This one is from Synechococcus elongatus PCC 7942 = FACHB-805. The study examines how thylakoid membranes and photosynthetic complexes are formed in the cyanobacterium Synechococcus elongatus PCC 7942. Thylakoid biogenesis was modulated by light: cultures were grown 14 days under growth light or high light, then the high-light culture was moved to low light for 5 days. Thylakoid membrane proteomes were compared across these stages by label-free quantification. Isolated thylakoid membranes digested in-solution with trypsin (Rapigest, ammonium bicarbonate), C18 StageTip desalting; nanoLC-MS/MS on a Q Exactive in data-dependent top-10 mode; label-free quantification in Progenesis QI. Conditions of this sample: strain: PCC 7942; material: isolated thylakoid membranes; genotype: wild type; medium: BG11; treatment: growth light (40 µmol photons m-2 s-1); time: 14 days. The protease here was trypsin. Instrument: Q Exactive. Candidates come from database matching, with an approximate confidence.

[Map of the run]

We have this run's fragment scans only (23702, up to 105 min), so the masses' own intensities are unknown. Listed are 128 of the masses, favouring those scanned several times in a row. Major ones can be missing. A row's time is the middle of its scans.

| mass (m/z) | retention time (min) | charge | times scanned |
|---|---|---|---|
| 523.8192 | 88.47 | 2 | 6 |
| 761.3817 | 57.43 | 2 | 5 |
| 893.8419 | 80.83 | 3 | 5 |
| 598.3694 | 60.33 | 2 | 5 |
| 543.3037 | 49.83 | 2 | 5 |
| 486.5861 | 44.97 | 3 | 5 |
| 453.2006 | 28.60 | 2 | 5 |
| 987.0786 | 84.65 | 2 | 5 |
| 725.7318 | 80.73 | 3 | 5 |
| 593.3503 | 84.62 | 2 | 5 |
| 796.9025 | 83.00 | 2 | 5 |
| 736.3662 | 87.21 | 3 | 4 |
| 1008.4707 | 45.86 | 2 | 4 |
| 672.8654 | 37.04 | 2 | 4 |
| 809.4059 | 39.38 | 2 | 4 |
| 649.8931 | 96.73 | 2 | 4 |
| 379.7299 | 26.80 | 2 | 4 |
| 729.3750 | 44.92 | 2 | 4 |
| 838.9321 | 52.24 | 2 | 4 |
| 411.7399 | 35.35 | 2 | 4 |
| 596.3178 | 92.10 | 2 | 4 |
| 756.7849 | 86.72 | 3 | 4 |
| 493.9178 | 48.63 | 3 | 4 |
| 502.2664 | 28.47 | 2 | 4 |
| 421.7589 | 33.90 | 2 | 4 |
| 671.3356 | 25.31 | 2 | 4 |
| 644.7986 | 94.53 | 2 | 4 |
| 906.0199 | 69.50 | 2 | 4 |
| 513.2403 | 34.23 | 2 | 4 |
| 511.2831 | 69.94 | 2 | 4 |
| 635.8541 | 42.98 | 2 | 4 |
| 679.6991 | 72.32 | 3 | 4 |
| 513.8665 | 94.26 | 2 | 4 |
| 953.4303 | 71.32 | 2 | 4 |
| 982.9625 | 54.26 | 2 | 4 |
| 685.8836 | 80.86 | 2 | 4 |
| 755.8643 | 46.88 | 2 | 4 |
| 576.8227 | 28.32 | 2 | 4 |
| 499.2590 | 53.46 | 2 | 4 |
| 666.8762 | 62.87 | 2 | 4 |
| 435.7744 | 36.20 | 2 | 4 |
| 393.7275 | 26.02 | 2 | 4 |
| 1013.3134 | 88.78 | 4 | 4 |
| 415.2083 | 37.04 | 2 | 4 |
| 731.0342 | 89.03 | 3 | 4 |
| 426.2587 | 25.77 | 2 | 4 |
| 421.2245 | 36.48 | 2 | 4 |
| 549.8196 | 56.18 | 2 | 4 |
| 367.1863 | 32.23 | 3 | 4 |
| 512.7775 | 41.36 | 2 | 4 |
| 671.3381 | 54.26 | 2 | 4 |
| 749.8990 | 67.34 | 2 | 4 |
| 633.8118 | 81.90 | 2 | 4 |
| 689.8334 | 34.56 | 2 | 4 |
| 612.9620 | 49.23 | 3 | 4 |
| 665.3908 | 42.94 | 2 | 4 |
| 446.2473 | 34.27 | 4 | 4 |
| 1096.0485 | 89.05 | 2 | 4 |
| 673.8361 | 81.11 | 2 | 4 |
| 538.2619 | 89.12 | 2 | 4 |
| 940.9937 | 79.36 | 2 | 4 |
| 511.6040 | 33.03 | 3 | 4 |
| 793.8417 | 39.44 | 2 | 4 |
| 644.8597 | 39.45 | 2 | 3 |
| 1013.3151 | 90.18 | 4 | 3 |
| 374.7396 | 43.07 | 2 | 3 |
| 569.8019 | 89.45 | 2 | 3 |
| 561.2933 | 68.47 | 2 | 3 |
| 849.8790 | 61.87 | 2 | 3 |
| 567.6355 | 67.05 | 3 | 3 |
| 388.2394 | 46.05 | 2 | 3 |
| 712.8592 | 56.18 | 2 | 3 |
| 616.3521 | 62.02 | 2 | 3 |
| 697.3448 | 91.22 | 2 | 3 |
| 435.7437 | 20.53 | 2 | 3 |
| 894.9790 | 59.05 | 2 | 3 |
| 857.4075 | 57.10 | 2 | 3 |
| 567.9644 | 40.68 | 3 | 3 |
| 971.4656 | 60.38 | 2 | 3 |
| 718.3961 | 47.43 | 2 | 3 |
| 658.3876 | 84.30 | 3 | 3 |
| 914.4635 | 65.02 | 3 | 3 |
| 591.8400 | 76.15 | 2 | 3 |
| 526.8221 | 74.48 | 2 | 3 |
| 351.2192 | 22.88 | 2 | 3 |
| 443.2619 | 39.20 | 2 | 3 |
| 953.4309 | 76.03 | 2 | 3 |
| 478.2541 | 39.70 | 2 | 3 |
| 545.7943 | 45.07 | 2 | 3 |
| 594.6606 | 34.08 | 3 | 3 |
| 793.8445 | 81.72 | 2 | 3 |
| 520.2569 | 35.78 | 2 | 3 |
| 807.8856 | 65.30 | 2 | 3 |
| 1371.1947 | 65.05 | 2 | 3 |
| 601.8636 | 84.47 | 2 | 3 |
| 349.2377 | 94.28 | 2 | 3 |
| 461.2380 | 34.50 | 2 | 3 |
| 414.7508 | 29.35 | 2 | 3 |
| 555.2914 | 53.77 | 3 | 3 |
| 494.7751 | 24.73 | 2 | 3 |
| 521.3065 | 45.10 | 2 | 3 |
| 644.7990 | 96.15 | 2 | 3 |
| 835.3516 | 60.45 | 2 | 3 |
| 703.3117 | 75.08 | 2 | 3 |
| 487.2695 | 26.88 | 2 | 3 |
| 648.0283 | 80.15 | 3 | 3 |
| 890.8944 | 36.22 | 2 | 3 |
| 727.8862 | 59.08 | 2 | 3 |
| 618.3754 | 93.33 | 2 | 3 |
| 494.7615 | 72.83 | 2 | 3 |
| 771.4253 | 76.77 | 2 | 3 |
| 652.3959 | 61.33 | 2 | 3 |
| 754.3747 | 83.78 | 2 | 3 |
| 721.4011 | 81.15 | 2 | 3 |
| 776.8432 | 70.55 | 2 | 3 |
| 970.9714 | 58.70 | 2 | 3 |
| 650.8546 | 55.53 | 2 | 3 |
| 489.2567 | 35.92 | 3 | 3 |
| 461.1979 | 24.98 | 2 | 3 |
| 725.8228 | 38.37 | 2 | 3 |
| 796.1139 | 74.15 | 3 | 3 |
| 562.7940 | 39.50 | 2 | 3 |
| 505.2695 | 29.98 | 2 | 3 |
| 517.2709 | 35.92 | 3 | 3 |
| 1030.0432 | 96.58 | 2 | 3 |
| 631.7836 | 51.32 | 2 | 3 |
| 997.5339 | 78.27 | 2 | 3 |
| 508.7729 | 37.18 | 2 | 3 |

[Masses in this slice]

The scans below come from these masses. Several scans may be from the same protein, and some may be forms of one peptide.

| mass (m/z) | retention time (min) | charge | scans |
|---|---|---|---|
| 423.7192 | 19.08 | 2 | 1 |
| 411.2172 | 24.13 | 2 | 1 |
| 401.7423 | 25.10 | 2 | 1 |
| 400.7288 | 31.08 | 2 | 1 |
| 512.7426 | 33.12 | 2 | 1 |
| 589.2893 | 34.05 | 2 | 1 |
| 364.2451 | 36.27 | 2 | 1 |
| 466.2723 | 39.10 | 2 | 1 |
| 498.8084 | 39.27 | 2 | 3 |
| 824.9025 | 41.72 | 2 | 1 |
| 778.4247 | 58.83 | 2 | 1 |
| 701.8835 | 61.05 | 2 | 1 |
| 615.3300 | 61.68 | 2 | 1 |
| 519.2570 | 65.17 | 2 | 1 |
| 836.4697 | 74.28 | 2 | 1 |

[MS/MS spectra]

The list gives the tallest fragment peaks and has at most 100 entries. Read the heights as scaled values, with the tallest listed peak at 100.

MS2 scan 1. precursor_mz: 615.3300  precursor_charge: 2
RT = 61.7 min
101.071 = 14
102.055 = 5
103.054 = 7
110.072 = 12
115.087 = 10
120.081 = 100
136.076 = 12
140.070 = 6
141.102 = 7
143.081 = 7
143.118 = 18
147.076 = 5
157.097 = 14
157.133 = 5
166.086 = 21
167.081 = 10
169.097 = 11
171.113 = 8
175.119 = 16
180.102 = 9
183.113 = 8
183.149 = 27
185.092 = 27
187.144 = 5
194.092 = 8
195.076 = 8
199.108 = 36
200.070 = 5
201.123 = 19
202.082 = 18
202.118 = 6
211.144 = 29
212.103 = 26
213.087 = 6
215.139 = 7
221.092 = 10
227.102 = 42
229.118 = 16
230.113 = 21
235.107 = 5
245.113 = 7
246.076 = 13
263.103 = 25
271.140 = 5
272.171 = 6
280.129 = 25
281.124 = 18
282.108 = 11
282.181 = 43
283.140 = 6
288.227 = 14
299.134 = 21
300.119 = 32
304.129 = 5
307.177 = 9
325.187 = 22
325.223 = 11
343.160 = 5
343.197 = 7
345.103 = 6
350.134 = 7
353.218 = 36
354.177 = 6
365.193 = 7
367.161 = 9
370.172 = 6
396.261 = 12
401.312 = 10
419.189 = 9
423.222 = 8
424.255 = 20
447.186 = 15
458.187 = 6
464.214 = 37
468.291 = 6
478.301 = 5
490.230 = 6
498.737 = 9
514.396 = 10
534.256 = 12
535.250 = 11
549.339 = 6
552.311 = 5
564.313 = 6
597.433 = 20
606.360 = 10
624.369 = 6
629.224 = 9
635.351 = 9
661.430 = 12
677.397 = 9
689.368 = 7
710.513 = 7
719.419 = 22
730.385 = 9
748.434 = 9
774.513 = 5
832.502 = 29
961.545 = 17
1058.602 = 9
Matched peaks: 101.071 is a1; 120.081 is imm(F); 166.086 is y1; 202.118 is a2; 212.103 is b2-H2O; 213.087 is b2-NH3; 230.113 is b2; 263.103 is y2-NH3; 280.129 is y2; 281.124 is int(PSN-H2O); 282.181 is int(PLA); 299.134 is int(PSN); 325.187 is b3-H2O; 343.197 is b3; 350.134 is y3-NH3; 353.218 is int(PLAA); 367.161 is y3; 370.172 is int(APSN); 423.222 is b4-NH3; 424.255 is int(PLAAA); 447.186 is y4-NH3; 464.214 is y4; 535.250 is y5; 606.360 is b6-H2O; 624.369 is b6; 677.397 is b7-H2O; 748.434 is b8-H2O
First choice: QTLPLAAAPSNF, 99%
From: 6,7-dimethyl-8-ribityllumazine synthase (ribH, Q31KZ5)

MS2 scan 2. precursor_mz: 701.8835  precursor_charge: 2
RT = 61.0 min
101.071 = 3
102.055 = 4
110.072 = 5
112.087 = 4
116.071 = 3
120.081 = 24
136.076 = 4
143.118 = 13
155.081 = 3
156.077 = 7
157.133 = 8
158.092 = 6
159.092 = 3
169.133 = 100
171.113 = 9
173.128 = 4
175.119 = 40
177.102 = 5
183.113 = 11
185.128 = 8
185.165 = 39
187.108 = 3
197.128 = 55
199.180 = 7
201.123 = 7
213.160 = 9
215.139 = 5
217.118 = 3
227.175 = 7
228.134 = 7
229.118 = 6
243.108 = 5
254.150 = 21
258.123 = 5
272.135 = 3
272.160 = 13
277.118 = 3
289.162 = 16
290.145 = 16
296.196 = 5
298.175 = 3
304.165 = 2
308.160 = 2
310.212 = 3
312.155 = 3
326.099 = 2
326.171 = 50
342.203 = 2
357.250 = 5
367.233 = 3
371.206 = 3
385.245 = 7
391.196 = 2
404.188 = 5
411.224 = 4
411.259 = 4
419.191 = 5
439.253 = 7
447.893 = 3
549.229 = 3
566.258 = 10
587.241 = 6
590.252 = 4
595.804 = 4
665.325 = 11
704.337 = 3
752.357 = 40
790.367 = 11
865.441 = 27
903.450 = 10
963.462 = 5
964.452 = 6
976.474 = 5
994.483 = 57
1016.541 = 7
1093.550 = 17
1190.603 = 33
Matched peaks: 102.055 is imm(E); 112.087 is imm(R-NH3); 120.081 is imm(F); 158.092 is y1-NH3; 169.133 is int(PV-CO); 173.128 is int(IS-CO); 175.119 is y1; 183.113 is int(IS-H2O); 185.165 is a2; 187.108 is int(SV); 197.128 is int(PV); 201.123 is int(IS); 213.160 is b2; 229.118 is int(VE); 272.135 is y2-H2O; 277.118 is int(FE); 290.145 is y2; 308.160 is int(PVE-H2O); 310.212 is b3; 326.171 is int(PVE); 342.203 is int(VEI); 419.191 is y3; 439.253 is int(IPVE); 549.229 is y4-NH3; 566.258 is y4; 595.804 is y10 2+; 665.325 is y5; 752.357 is y6; 865.441 is y7; 976.474 is y8-H2O; 994.483 is y8; 1093.550 is y9; 1190.603 is y10
First choice: VIPVEISVFEDR, 99%
From: Large ribosomal subunit protein uL11 (rplK, Q31QK3)

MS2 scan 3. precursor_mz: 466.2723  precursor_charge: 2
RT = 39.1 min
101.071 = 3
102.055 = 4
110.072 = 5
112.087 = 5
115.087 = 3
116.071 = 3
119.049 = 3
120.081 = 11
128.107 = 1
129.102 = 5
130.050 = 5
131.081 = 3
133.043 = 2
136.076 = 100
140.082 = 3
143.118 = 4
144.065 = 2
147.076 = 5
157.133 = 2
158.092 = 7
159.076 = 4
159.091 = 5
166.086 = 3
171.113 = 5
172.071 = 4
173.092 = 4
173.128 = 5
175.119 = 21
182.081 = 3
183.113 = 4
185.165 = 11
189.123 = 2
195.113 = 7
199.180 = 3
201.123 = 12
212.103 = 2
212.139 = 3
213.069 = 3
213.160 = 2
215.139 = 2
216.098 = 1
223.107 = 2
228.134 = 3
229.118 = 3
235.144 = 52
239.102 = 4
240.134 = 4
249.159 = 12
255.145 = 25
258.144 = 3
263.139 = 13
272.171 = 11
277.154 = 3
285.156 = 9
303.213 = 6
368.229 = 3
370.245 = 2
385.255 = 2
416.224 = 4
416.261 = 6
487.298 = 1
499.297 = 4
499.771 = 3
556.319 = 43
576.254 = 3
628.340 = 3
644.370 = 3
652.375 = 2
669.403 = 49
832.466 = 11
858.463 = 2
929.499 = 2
Matched peaks: 112.087 is imm(R-NH3); 136.076 is imm(Y); 143.118 is int(IG-CO); 158.092 is y1-NH3; 171.113 is int(IG); 172.071 is int(GN); 175.119 is y1; 228.134 is int(NL); 235.144 is a2; 249.159 is int(YI-CO); 255.145 is y2-NH3; 263.139 is b2; 272.171 is y2; 277.154 is int(YI); 285.156 is int(IGN); 368.229 is y3-NH3; 385.255 is y3; 499.297 is y4; 556.319 is y5; 652.375 is y6-NH3; 669.403 is y6; 832.466 is y7
First choice: VYIGNLPR, 99%
From: RNA-binding region RNP-1 (Synpcc7942_0790, Q31Q47)

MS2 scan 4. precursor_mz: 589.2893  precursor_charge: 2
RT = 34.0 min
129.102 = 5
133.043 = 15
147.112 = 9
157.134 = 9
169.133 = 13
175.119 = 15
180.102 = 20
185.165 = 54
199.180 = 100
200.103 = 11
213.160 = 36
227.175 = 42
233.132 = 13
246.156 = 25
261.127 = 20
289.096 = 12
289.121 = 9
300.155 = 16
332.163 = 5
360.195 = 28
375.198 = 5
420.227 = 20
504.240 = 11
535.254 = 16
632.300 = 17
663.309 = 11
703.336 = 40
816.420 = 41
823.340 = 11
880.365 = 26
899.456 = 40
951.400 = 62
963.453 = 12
Matched peaks: 129.102 is y1-H2O; 133.043 is imm(C(cam)); 147.112 is y1; 199.180 is a2; 227.175 is b2; 289.096 is int(AGC[+57.0215]); 332.163 is y5 2+; 420.227 is y3; 535.254 is y4; 663.309 is y5; 823.340 is y6; 880.365 is y7; 951.400 is y8
First choice: LLAGC[+57.0215]QDC[+57.0215]LK, 99%
From: 6,7-dimethyl-8-ribityllumazine synthase (ribH, Q31KZ5)
Another precursor seems to contribute: VIM[+15.9949]LAQEEAR [z=2] - 175.119 is y1; 213.160 is b2; 246.156 is y2; 360.195 is b3; 375.198 is y3; 504.240 is y4; 632.300 is y5; 703.336 is y6; 816.420 is y7; 963.453 is y8

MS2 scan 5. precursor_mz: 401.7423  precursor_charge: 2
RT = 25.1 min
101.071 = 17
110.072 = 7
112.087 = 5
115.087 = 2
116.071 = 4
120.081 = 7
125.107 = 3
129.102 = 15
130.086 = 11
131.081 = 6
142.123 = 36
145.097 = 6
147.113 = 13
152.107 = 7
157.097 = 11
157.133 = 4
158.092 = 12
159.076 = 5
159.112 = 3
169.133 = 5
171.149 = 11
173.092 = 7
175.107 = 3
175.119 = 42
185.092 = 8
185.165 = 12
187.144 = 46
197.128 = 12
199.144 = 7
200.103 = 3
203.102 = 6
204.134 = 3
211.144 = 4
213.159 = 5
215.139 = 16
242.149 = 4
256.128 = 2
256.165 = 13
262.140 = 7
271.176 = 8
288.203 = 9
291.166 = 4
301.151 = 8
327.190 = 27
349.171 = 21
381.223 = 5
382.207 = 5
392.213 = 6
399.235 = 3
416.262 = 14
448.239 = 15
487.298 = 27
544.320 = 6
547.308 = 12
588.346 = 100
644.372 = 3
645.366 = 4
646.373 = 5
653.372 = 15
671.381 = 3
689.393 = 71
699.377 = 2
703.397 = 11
Matched peaks: 101.071 is imm(Q); 112.087 is imm(R-NH3); 145.097 is int(TA-CO); 158.092 is y1-NH3; 173.092 is int(TA); 175.107 is int(TT-CO); 175.119 is y1; 185.092 is int(TT-H2O); 187.144 is a2; 197.128 is b2-H2O; 200.103 is int(AQ); 203.102 is int(TT); 215.139 is b2; 242.149 is int(QL); 271.176 is y2-NH3; 288.203 is y2; 301.151 is int(TAQ); 399.235 is y3-NH3; 416.262 is y3; 487.298 is y4; 588.346 is y5; 671.381 is y6-H2O; 689.393 is y6
First choice: ITTAQLR, 99%
From: Large ribosomal subunit protein uL11 (rplK, Q31QK3)

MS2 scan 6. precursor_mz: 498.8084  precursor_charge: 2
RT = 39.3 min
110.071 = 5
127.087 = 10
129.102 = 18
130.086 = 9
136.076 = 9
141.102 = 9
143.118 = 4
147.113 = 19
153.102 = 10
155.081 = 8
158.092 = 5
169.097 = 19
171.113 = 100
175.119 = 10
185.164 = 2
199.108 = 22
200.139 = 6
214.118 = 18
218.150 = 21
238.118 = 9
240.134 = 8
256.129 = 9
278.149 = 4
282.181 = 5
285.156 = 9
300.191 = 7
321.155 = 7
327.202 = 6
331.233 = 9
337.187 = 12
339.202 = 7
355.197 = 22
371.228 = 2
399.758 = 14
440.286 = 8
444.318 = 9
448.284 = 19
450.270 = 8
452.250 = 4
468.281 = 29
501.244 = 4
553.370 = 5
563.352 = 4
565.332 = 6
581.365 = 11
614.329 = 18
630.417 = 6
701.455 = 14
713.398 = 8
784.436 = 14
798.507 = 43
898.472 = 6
Matched peaks: 129.102 is y1-H2O; 130.086 is y1-NH3; 141.102 is int(PA-CO); 147.113 is y1; 169.097 is int(PA); 171.113 is a2; 199.108 is b2; 200.139 is y2-H2O; 218.150 is y2; 238.118 is int(PAS-H2O); 256.129 is int(PAS); 278.149 is b3-H2O; 282.181 is int(SVL-H2O); 300.191 is int(SVL); 331.233 is y3; 355.197 is int(PASV); 371.228 is int(ASVL); 399.758 is y8 2+; 444.318 is y4; 448.284 is y9 2+; 452.250 is int(PPASV); 468.281 is int(PASVL); 565.332 is int(PPASVL); 581.365 is int(PASVLI); 630.417 is y6; 701.455 is y7; 798.507 is y8
First choice: TPPASVLIAK, 99%
From: Large ribosomal subunit protein uL11 (rplK, Q31QK3)
Another precursor seems to contribute: VNAVLYYR [z=2] - 175.119 is y1; 214.118 is b2; 285.156 is b3; 501.244 is y3; 614.329 is y4; 713.398 is y5; 784.436 is y6; 898.472 is y7

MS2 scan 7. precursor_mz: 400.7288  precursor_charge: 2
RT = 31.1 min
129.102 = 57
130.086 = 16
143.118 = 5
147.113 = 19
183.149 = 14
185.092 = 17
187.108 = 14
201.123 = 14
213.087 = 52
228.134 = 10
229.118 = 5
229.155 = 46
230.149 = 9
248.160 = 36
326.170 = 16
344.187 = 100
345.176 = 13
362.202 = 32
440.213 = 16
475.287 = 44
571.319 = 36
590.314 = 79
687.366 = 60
Matched peaks: 129.102 is y1-H2O; 130.086 is y1-NH3; 147.113 is y1; 183.149 is a2; 185.092 is int(PD-CO); 201.123 is int(DL-CO); 213.087 is int(PD); 228.134 is int(LN); 229.118 is int(DL); 230.149 is y2-H2O; 248.160 is y2; 326.170 is b3; 344.187 is y6 2+; 345.176 is y3-NH3; 362.202 is y3; 440.213 is int(PDLN); 475.287 is y4; 590.314 is y5; 687.366 is y6
First choice: LPDLNTK, 99%
From: Large ribosomal subunit protein uL11 (rplK, Q31QK3)

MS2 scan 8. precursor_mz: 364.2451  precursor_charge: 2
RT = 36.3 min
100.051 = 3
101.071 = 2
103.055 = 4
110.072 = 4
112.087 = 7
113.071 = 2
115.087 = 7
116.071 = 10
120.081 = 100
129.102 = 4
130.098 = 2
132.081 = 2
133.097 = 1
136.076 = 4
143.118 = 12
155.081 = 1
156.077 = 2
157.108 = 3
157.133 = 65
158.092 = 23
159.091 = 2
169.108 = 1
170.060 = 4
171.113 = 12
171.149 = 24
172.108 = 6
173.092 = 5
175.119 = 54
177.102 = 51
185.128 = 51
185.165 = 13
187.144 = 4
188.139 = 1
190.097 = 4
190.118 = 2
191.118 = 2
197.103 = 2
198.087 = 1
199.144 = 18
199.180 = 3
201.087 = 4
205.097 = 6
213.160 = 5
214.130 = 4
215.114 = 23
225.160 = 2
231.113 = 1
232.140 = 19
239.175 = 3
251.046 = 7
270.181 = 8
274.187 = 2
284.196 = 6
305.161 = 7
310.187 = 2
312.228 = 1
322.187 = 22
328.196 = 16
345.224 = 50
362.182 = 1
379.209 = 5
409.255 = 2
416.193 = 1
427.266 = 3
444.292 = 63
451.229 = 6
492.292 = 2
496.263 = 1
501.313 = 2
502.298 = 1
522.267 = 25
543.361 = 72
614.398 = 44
Matched peaks: 112.087 is imm(R-NH3); 143.118 is int(AV-CO); 157.108 is y1-H2O; 157.133 is a2; 158.092 is y1-NH3; 171.113 is int(AV); 171.149 is int(VV-CO); 175.119 is y1; 185.128 is b2; 185.165 is int(VI-CO); 199.144 is int(VV); 213.160 is int(VI); 214.130 is y2-H2O; 215.114 is y2-NH3; 232.140 is y2; 270.181 is int(AVV); 284.196 is b3; 312.228 is int(VVI); 328.196 is y3-NH3; 345.224 is y3; 427.266 is y4-NH3; 444.292 is y4; 543.361 is y5; 614.398 is y6
First choice: LAVVIGR, 99%
From: 6,7-dimethyl-8-ribityllumazine synthase (ribH, Q31KZ5)

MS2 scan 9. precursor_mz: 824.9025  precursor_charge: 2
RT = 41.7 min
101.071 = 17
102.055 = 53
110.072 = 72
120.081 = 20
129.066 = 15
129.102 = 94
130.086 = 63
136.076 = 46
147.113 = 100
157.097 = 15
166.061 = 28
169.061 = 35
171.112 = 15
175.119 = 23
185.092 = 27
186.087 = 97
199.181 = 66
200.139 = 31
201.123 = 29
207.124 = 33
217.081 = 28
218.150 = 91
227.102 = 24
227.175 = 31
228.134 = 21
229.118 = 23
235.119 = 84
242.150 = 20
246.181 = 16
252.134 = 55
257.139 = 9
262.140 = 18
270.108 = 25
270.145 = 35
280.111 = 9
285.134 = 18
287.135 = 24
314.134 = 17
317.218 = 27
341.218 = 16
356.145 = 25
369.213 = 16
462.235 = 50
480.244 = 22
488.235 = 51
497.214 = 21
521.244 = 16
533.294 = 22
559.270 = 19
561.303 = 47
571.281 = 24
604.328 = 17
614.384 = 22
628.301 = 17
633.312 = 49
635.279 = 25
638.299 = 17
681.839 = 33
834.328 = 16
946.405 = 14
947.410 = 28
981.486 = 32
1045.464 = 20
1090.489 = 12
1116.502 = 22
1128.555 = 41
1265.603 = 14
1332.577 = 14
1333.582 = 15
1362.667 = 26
Matched peaks: 101.071 is imm(Q); 102.055 is imm(E); 110.072 is imm(H); 120.081 is imm(F); 129.102 is y1-H2O; 130.086 is y1-NH3; 136.076 is imm(Y); 147.113 is y1; 169.061 is b2-NH3; 171.112 is int(VA); 186.087 is b2; 200.139 is y2-H2O; 201.123 is y2-NH3; 207.124 is int(PH-CO); 217.081 is int(SE); 218.150 is y2; 229.118 is int(EV); 235.119 is int(PH); 257.139 is int(HF-CO); 270.108 is b3-NH3; 285.134 is int(HF); 287.135 is b3; 317.218 is y3; 497.214 is int(PHFD); 521.244 is b5; 533.294 is y5; 604.328 is y6; 633.312 is y11 2+; 681.839 is y12 2+; 946.405 is b8; 981.486 is y9; 1045.464 is b9; 1116.502 is b10; 1128.555 is y10; 1265.603 is y11; 1332.577 is b12; 1333.582 is b12 M+1; 1362.667 is y12
First choice: GQTPHFDYVASEVAK, 99%
From: 6,7-dimethyl-8-ribityllumazine synthase (ribH, Q31KZ5)

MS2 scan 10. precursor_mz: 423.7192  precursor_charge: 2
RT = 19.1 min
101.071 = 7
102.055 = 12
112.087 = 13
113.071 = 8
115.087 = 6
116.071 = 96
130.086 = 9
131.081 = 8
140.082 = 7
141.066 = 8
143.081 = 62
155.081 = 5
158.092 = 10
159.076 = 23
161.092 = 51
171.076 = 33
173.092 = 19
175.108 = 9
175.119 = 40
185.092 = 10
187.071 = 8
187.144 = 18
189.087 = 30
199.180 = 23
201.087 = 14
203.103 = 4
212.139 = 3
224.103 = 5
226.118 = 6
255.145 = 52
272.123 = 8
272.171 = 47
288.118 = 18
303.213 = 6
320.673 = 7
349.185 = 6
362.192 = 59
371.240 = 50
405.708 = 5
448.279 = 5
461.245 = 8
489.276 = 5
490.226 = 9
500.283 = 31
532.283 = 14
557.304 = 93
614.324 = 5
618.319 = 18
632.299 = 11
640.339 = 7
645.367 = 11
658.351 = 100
Matched peaks: 102.055 is imm(E); 112.087 is imm(R-NH3); 131.081 is int(TG-CO); 141.066 is int(TG-H2O); 158.092 is y1-NH3; 159.076 is int(TG); 161.092 is a2; 171.076 is b2-H2O; 175.108 is int(TT-CO); 175.119 is y1; 185.092 is int(TT-H2O); 187.071 is int(GE); 189.087 is b2; 203.103 is int(TT); 255.145 is y2-NH3; 272.123 is b3-H2O; 272.171 is y2; 288.118 is int(TGE); 320.673 is y6-H2O 2+; 371.240 is y3; 500.283 is y4; 557.304 is y5; 640.339 is y6-H2O; 658.351 is y6
First choice: STTGEVPR, 99%
From: 6,7-dimethyl-8-ribityllumazine synthase (ribH, Q31KZ5)

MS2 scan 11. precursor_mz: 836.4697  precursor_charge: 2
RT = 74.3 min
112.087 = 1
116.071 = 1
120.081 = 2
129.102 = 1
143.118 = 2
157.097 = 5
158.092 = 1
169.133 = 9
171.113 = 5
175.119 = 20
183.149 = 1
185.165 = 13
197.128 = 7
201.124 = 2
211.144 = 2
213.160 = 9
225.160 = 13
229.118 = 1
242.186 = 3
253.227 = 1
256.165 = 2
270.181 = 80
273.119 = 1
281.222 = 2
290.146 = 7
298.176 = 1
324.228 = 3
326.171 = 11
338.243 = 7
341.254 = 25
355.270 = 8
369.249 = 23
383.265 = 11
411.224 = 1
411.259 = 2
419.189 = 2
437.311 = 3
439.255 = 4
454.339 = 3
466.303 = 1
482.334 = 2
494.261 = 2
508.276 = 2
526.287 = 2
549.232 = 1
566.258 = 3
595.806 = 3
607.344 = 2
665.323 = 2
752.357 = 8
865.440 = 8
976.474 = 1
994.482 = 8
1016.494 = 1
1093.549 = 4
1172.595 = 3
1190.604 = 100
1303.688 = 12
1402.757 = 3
Compared with scan 2, this peptide measures about 269.17 Da heavier. The peaks in common include scan 2's y4, y5, y6, y7, y8, y9, y10 and y10 2+. Shifted by that mass: that scan's b2 to 482.334 (b5 here).
Matched peaks: 112.087 is imm(R-NH3); 120.081 is imm(F); 129.102 is a2; 143.118 is int(GL-CO); 157.097 is b2; 158.092 is y1-NH3; 169.133 is int(PV-CO); 171.113 is int(GL); 175.119 is y1; 183.149 is int(IP-CO); 185.165 is int(LV-CO); 197.128 is int(PV); 201.124 is int(IS); 211.144 is int(IP); 213.160 is int(LV); 229.118 is int(VE); 242.186 is a3; 270.181 is b3; 273.119 is y2-NH3; 290.146 is y2; 326.171 is int(PVE); 341.254 is a4; 369.249 is b4; 383.265 is int(GLVI); 419.189 is y3; 439.255 is int(IPVE); 454.339 is a5; 482.334 is b5; 526.287 is int(PVEIS); 549.232 is y4-NH3; 566.258 is y4; 595.806 is y10 2+; 665.323 is y5; 752.357 is y6; 865.440 is y7; 976.474 is y8-H2O; 994.482 is y8; 1093.549 is y9; 1172.595 is y10-H2O; 1190.604 is y10; 1303.688 is y11; 1402.757 is y12
First choice: VGLVIPVEISVFEDR, 99%
From: Large ribosomal subunit protein uL11 (rplK, Q31QK3)

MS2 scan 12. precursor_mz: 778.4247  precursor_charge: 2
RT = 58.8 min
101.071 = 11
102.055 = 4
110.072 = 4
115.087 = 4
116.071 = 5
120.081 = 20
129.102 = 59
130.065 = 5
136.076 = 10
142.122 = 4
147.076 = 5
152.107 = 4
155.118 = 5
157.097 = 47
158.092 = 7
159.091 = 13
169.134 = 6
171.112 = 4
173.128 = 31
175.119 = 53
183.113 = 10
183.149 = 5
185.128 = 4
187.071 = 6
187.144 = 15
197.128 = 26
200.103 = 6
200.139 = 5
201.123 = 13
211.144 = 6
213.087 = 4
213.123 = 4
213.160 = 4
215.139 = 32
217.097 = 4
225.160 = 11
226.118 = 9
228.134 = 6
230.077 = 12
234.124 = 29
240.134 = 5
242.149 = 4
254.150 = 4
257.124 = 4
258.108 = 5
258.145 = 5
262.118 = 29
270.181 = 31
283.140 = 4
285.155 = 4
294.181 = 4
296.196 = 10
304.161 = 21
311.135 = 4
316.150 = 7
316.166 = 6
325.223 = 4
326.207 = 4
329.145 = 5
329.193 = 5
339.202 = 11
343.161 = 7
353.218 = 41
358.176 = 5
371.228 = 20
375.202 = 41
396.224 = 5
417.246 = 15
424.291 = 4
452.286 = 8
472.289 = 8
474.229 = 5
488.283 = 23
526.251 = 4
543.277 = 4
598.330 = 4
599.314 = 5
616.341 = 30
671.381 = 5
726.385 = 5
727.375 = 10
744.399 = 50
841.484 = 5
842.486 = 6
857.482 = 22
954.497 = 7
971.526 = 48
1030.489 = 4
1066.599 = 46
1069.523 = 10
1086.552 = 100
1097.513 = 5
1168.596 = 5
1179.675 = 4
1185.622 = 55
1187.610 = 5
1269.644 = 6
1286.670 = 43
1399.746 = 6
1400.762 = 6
Matched peaks: 101.071 is imm(Q); 102.055 is imm(E); 129.102 is a2; 157.097 is b2; 158.092 is y1-NH3; 173.128 is int(TV-CO); 175.119 is y1; 183.113 is int(TV-H2O); 185.128 is int(AL); 187.144 is int(LT-CO); 197.128 is int(LT-H2O); 200.103 is int(QA); 200.139 is int(NL-CO); 201.123 is int(TV); 213.160 is int(VL); 215.139 is int(LT); 228.134 is int(NL); 230.077 is int(DN); 242.149 is int(LQ); 257.124 is int(QQ); 270.181 is b3; 304.161 is y2; 316.150 is int(TVD); 329.145 is int(VDN); 343.161 is int(DNL); 353.218 is b4-H2O; 371.228 is b4; 417.246 is y3; 452.286 is b5-H2O; 488.283 is y4; 598.330 is y5-H2O; 599.314 is y5-NH3; 616.341 is y5; 726.385 is y6-H2O; 727.375 is y6-NH3; 744.399 is y6; 857.482 is y7; 954.497 is y8-NH3; 971.526 is y8; 1069.523 is y9-NH3; 1086.552 is y9; 1168.596 is y10-NH3; 1185.622 is y10; 1269.644 is y11-NH3; 1286.670 is y11; 1399.746 is y12
First choice: GVLTVDNLQQALER, 99%
From: 6,7-dimethyl-8-ribityllumazine synthase (ribH, Q31KZ5)

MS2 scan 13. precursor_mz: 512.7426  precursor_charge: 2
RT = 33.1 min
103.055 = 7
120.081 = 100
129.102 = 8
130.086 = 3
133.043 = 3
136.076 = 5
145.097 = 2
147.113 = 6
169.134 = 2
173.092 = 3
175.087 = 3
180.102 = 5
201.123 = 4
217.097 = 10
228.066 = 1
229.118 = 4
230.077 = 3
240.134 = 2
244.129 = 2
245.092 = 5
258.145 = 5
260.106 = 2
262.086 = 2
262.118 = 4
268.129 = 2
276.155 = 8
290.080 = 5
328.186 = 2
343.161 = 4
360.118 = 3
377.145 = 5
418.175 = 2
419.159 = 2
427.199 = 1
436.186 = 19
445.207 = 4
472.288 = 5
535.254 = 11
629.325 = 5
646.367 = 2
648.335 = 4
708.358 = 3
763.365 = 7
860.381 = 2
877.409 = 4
Matched peaks: 120.081 is imm(F); 129.102 is y1-H2O; 130.086 is y1-NH3; 133.043 is imm(C(cam)); 147.113 is y1; 201.123 is int(DL-CO); 229.118 is int(DL); 230.077 is int(ND); 245.092 is b2-NH3; 258.145 is y2-H2O; 260.106 is int(VC[+57.0215]); 262.086 is int(C[+57.0215]E-CO); 262.118 is b2; 268.129 is y4 2+; 276.155 is y2; 290.080 is int(C[+57.0215]E); 328.186 is int(DLV); 343.161 is int(NDL); 360.118 is b3-NH3; 377.145 is b3; 418.175 is y3-H2O; 419.159 is y3-NH3; 436.186 is y3; 535.254 is y4; 648.335 is y5; 763.365 is y6; 860.381 is y7-NH3; 877.409 is y7
First choice: FNDLVC[+57.0215]EK, 99%
From: 6,7-dimethyl-8-ribityllumazine synthase (ribH, Q31KZ5)

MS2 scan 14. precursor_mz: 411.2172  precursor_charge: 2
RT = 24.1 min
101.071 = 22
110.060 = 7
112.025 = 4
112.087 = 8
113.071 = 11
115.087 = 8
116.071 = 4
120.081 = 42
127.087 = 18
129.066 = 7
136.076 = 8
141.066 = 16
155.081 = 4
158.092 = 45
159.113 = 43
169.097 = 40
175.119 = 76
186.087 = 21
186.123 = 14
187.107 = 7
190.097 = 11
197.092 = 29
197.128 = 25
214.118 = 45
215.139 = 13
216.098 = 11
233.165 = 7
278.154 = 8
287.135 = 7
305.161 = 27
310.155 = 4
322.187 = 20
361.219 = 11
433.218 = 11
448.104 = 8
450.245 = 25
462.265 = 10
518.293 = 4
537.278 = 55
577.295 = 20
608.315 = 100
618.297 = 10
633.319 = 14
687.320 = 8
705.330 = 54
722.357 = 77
Matched peaks: 101.071 is imm(Q); 112.087 is imm(R-NH3); 120.081 is imm(F); 158.092 is y1-NH3; 175.119 is y1; 186.087 is int(NA); 186.123 is a2; 197.092 is b2-NH3; 214.118 is b2; 216.098 is int(SQ); 287.135 is int(ASQ); 305.161 is y2-NH3; 322.187 is y2; 433.218 is y3-NH3; 450.245 is y3; 537.278 is y4; 608.315 is y5; 705.330 is y6-NH3; 722.357 is y6
First choice: VNASQFR, 99%
From: 6,7-dimethyl-8-ribityllumazine synthase (ribH, Q31KZ5)

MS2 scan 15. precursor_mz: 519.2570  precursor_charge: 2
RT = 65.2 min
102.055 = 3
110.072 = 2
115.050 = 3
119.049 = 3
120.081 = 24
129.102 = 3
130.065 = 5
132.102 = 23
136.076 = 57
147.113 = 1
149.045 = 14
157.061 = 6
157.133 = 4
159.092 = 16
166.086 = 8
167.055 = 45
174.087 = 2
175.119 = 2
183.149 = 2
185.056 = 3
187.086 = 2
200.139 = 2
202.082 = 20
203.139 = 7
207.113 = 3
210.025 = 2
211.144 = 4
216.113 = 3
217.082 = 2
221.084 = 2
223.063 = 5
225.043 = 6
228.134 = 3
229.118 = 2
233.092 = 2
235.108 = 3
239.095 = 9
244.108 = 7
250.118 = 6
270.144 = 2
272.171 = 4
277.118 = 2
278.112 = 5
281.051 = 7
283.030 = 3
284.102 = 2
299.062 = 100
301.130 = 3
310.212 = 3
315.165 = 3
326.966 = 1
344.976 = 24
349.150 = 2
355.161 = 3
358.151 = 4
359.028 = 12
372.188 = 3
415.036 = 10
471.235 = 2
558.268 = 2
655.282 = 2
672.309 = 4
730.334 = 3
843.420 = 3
Matched peaks: 132.102 is y1; 136.076 is imm(Y); 159.092 is imm(W); 174.087 is a2; 185.056 is b2-NH3; 202.082 is b2; 203.139 is y2; 315.165 is b3; 349.150 is int(NYA); 355.161 is b4-NH3; 358.151 is int(GWN); 372.188 is b4; 471.235 is int(NLGW); 558.268 is b5; 655.282 is b6-NH3; 672.309 is b6
First choice: SNLGWNYAL, 99%
From: 6,7-dimethyl-8-ribityllumazine synthase (ribH, Q31KZ5)

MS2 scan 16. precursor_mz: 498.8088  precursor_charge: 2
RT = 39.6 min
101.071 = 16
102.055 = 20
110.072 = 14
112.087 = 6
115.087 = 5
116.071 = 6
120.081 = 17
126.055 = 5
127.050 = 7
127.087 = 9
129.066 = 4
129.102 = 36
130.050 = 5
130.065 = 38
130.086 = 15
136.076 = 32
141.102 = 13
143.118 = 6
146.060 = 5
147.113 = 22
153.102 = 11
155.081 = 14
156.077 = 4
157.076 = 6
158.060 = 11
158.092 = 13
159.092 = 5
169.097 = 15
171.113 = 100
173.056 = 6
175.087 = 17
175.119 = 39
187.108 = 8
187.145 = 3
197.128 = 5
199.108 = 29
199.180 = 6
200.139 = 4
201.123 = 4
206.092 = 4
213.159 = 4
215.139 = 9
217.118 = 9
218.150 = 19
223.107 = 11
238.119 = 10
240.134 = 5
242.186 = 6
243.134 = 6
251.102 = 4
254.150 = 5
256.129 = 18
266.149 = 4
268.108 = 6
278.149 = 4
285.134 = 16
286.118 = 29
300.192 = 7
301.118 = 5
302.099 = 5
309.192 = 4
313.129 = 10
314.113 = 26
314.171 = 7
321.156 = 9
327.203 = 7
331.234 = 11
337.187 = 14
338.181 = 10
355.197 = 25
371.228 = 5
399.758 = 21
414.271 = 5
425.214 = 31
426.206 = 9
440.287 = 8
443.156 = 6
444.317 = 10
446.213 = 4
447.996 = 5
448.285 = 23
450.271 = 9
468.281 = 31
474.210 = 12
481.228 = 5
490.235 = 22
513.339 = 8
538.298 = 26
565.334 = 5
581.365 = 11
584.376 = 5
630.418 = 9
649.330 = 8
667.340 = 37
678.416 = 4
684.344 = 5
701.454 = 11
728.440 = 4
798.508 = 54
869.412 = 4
Same precursor as scan 6 and at about the same time. Recurring here: scan 6's y2, y3, y4, y6, y7, y8, y8 2+ and y9 2+.
Matched peaks: 129.102 is y1-H2O; 130.086 is y1-NH3; 147.113 is y1; 171.113 is a2; 199.108 is b2; 200.139 is y2-H2O; 201.123 is y2-NH3; 218.150 is y2; 238.119 is int(PAS-H2O); 256.129 is int(PAS); 266.149 is int(PPA); 278.149 is b3-H2O; 300.192 is int(SVL); 331.234 is y3; 355.197 is int(PASV); 371.228 is int(ASVL); 399.758 is y8 2+; 444.317 is y4; 448.285 is y9 2+; 468.281 is int(PASVL); 565.334 is int(PPASVL); 581.365 is int(PASVLI); 630.418 is y6; 701.454 is y7; 798.508 is y8
First choice: TPPASVLIAK, 99%
From: Large ribosomal subunit protein uL11 (rplK, Q31QK3)

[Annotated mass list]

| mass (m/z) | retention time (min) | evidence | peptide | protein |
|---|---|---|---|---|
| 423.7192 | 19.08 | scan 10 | STTGEVPR | ribH |
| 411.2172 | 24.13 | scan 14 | VNASQFR | ribH |
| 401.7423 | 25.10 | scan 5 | ITTAQLR | rplK |
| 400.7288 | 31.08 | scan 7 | LPDLNTK | rplK |
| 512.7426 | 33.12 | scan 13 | FNDLVC[+57.0215]EK | ribH |
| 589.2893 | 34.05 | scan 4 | LLAGC[+57.0215]QDC[+57.0215]LK | ribH |
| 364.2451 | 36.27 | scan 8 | LAVVIGR | ribH |
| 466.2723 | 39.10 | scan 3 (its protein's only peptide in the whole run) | VYIGNLPR | RNA-binding region RNP-1 (Q31Q47) (rests on one peptide) |
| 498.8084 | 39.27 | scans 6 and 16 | TPPASVLIAK | rplK |
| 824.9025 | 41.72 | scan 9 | GQTPHFDYVASEVAK | ribH |
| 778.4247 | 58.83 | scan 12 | GVLTVDNLQQALER | ribH |
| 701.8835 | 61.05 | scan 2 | VIPVEISVFEDR | rplK |
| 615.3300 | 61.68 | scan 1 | QTLPLAAAPSNF | ribH |
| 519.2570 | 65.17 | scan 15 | SNLGWNYAL | ribH |
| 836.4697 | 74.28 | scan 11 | VGLVIPVEISVFEDR | rplK |

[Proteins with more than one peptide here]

- Scans 1, 4, 8, 9, 10, 12, 13, 14 and 15: 9 peptides of 6,7-dimethyl-8-ribityllumazine synthase (ribH, Q31KZ5). These scans cover residues 9-40, 89-103, 119-132, 137-145 and 159-178 of its 181 residues.
- Scans 2, 5, 6, 7, 11 and 16: 5 peptides of Large ribosomal subunit protein uL11 (rplK, Q31QK3). These scans cover residues 50-64, 72-81, 100-106 and 113-119 of its 141 residues.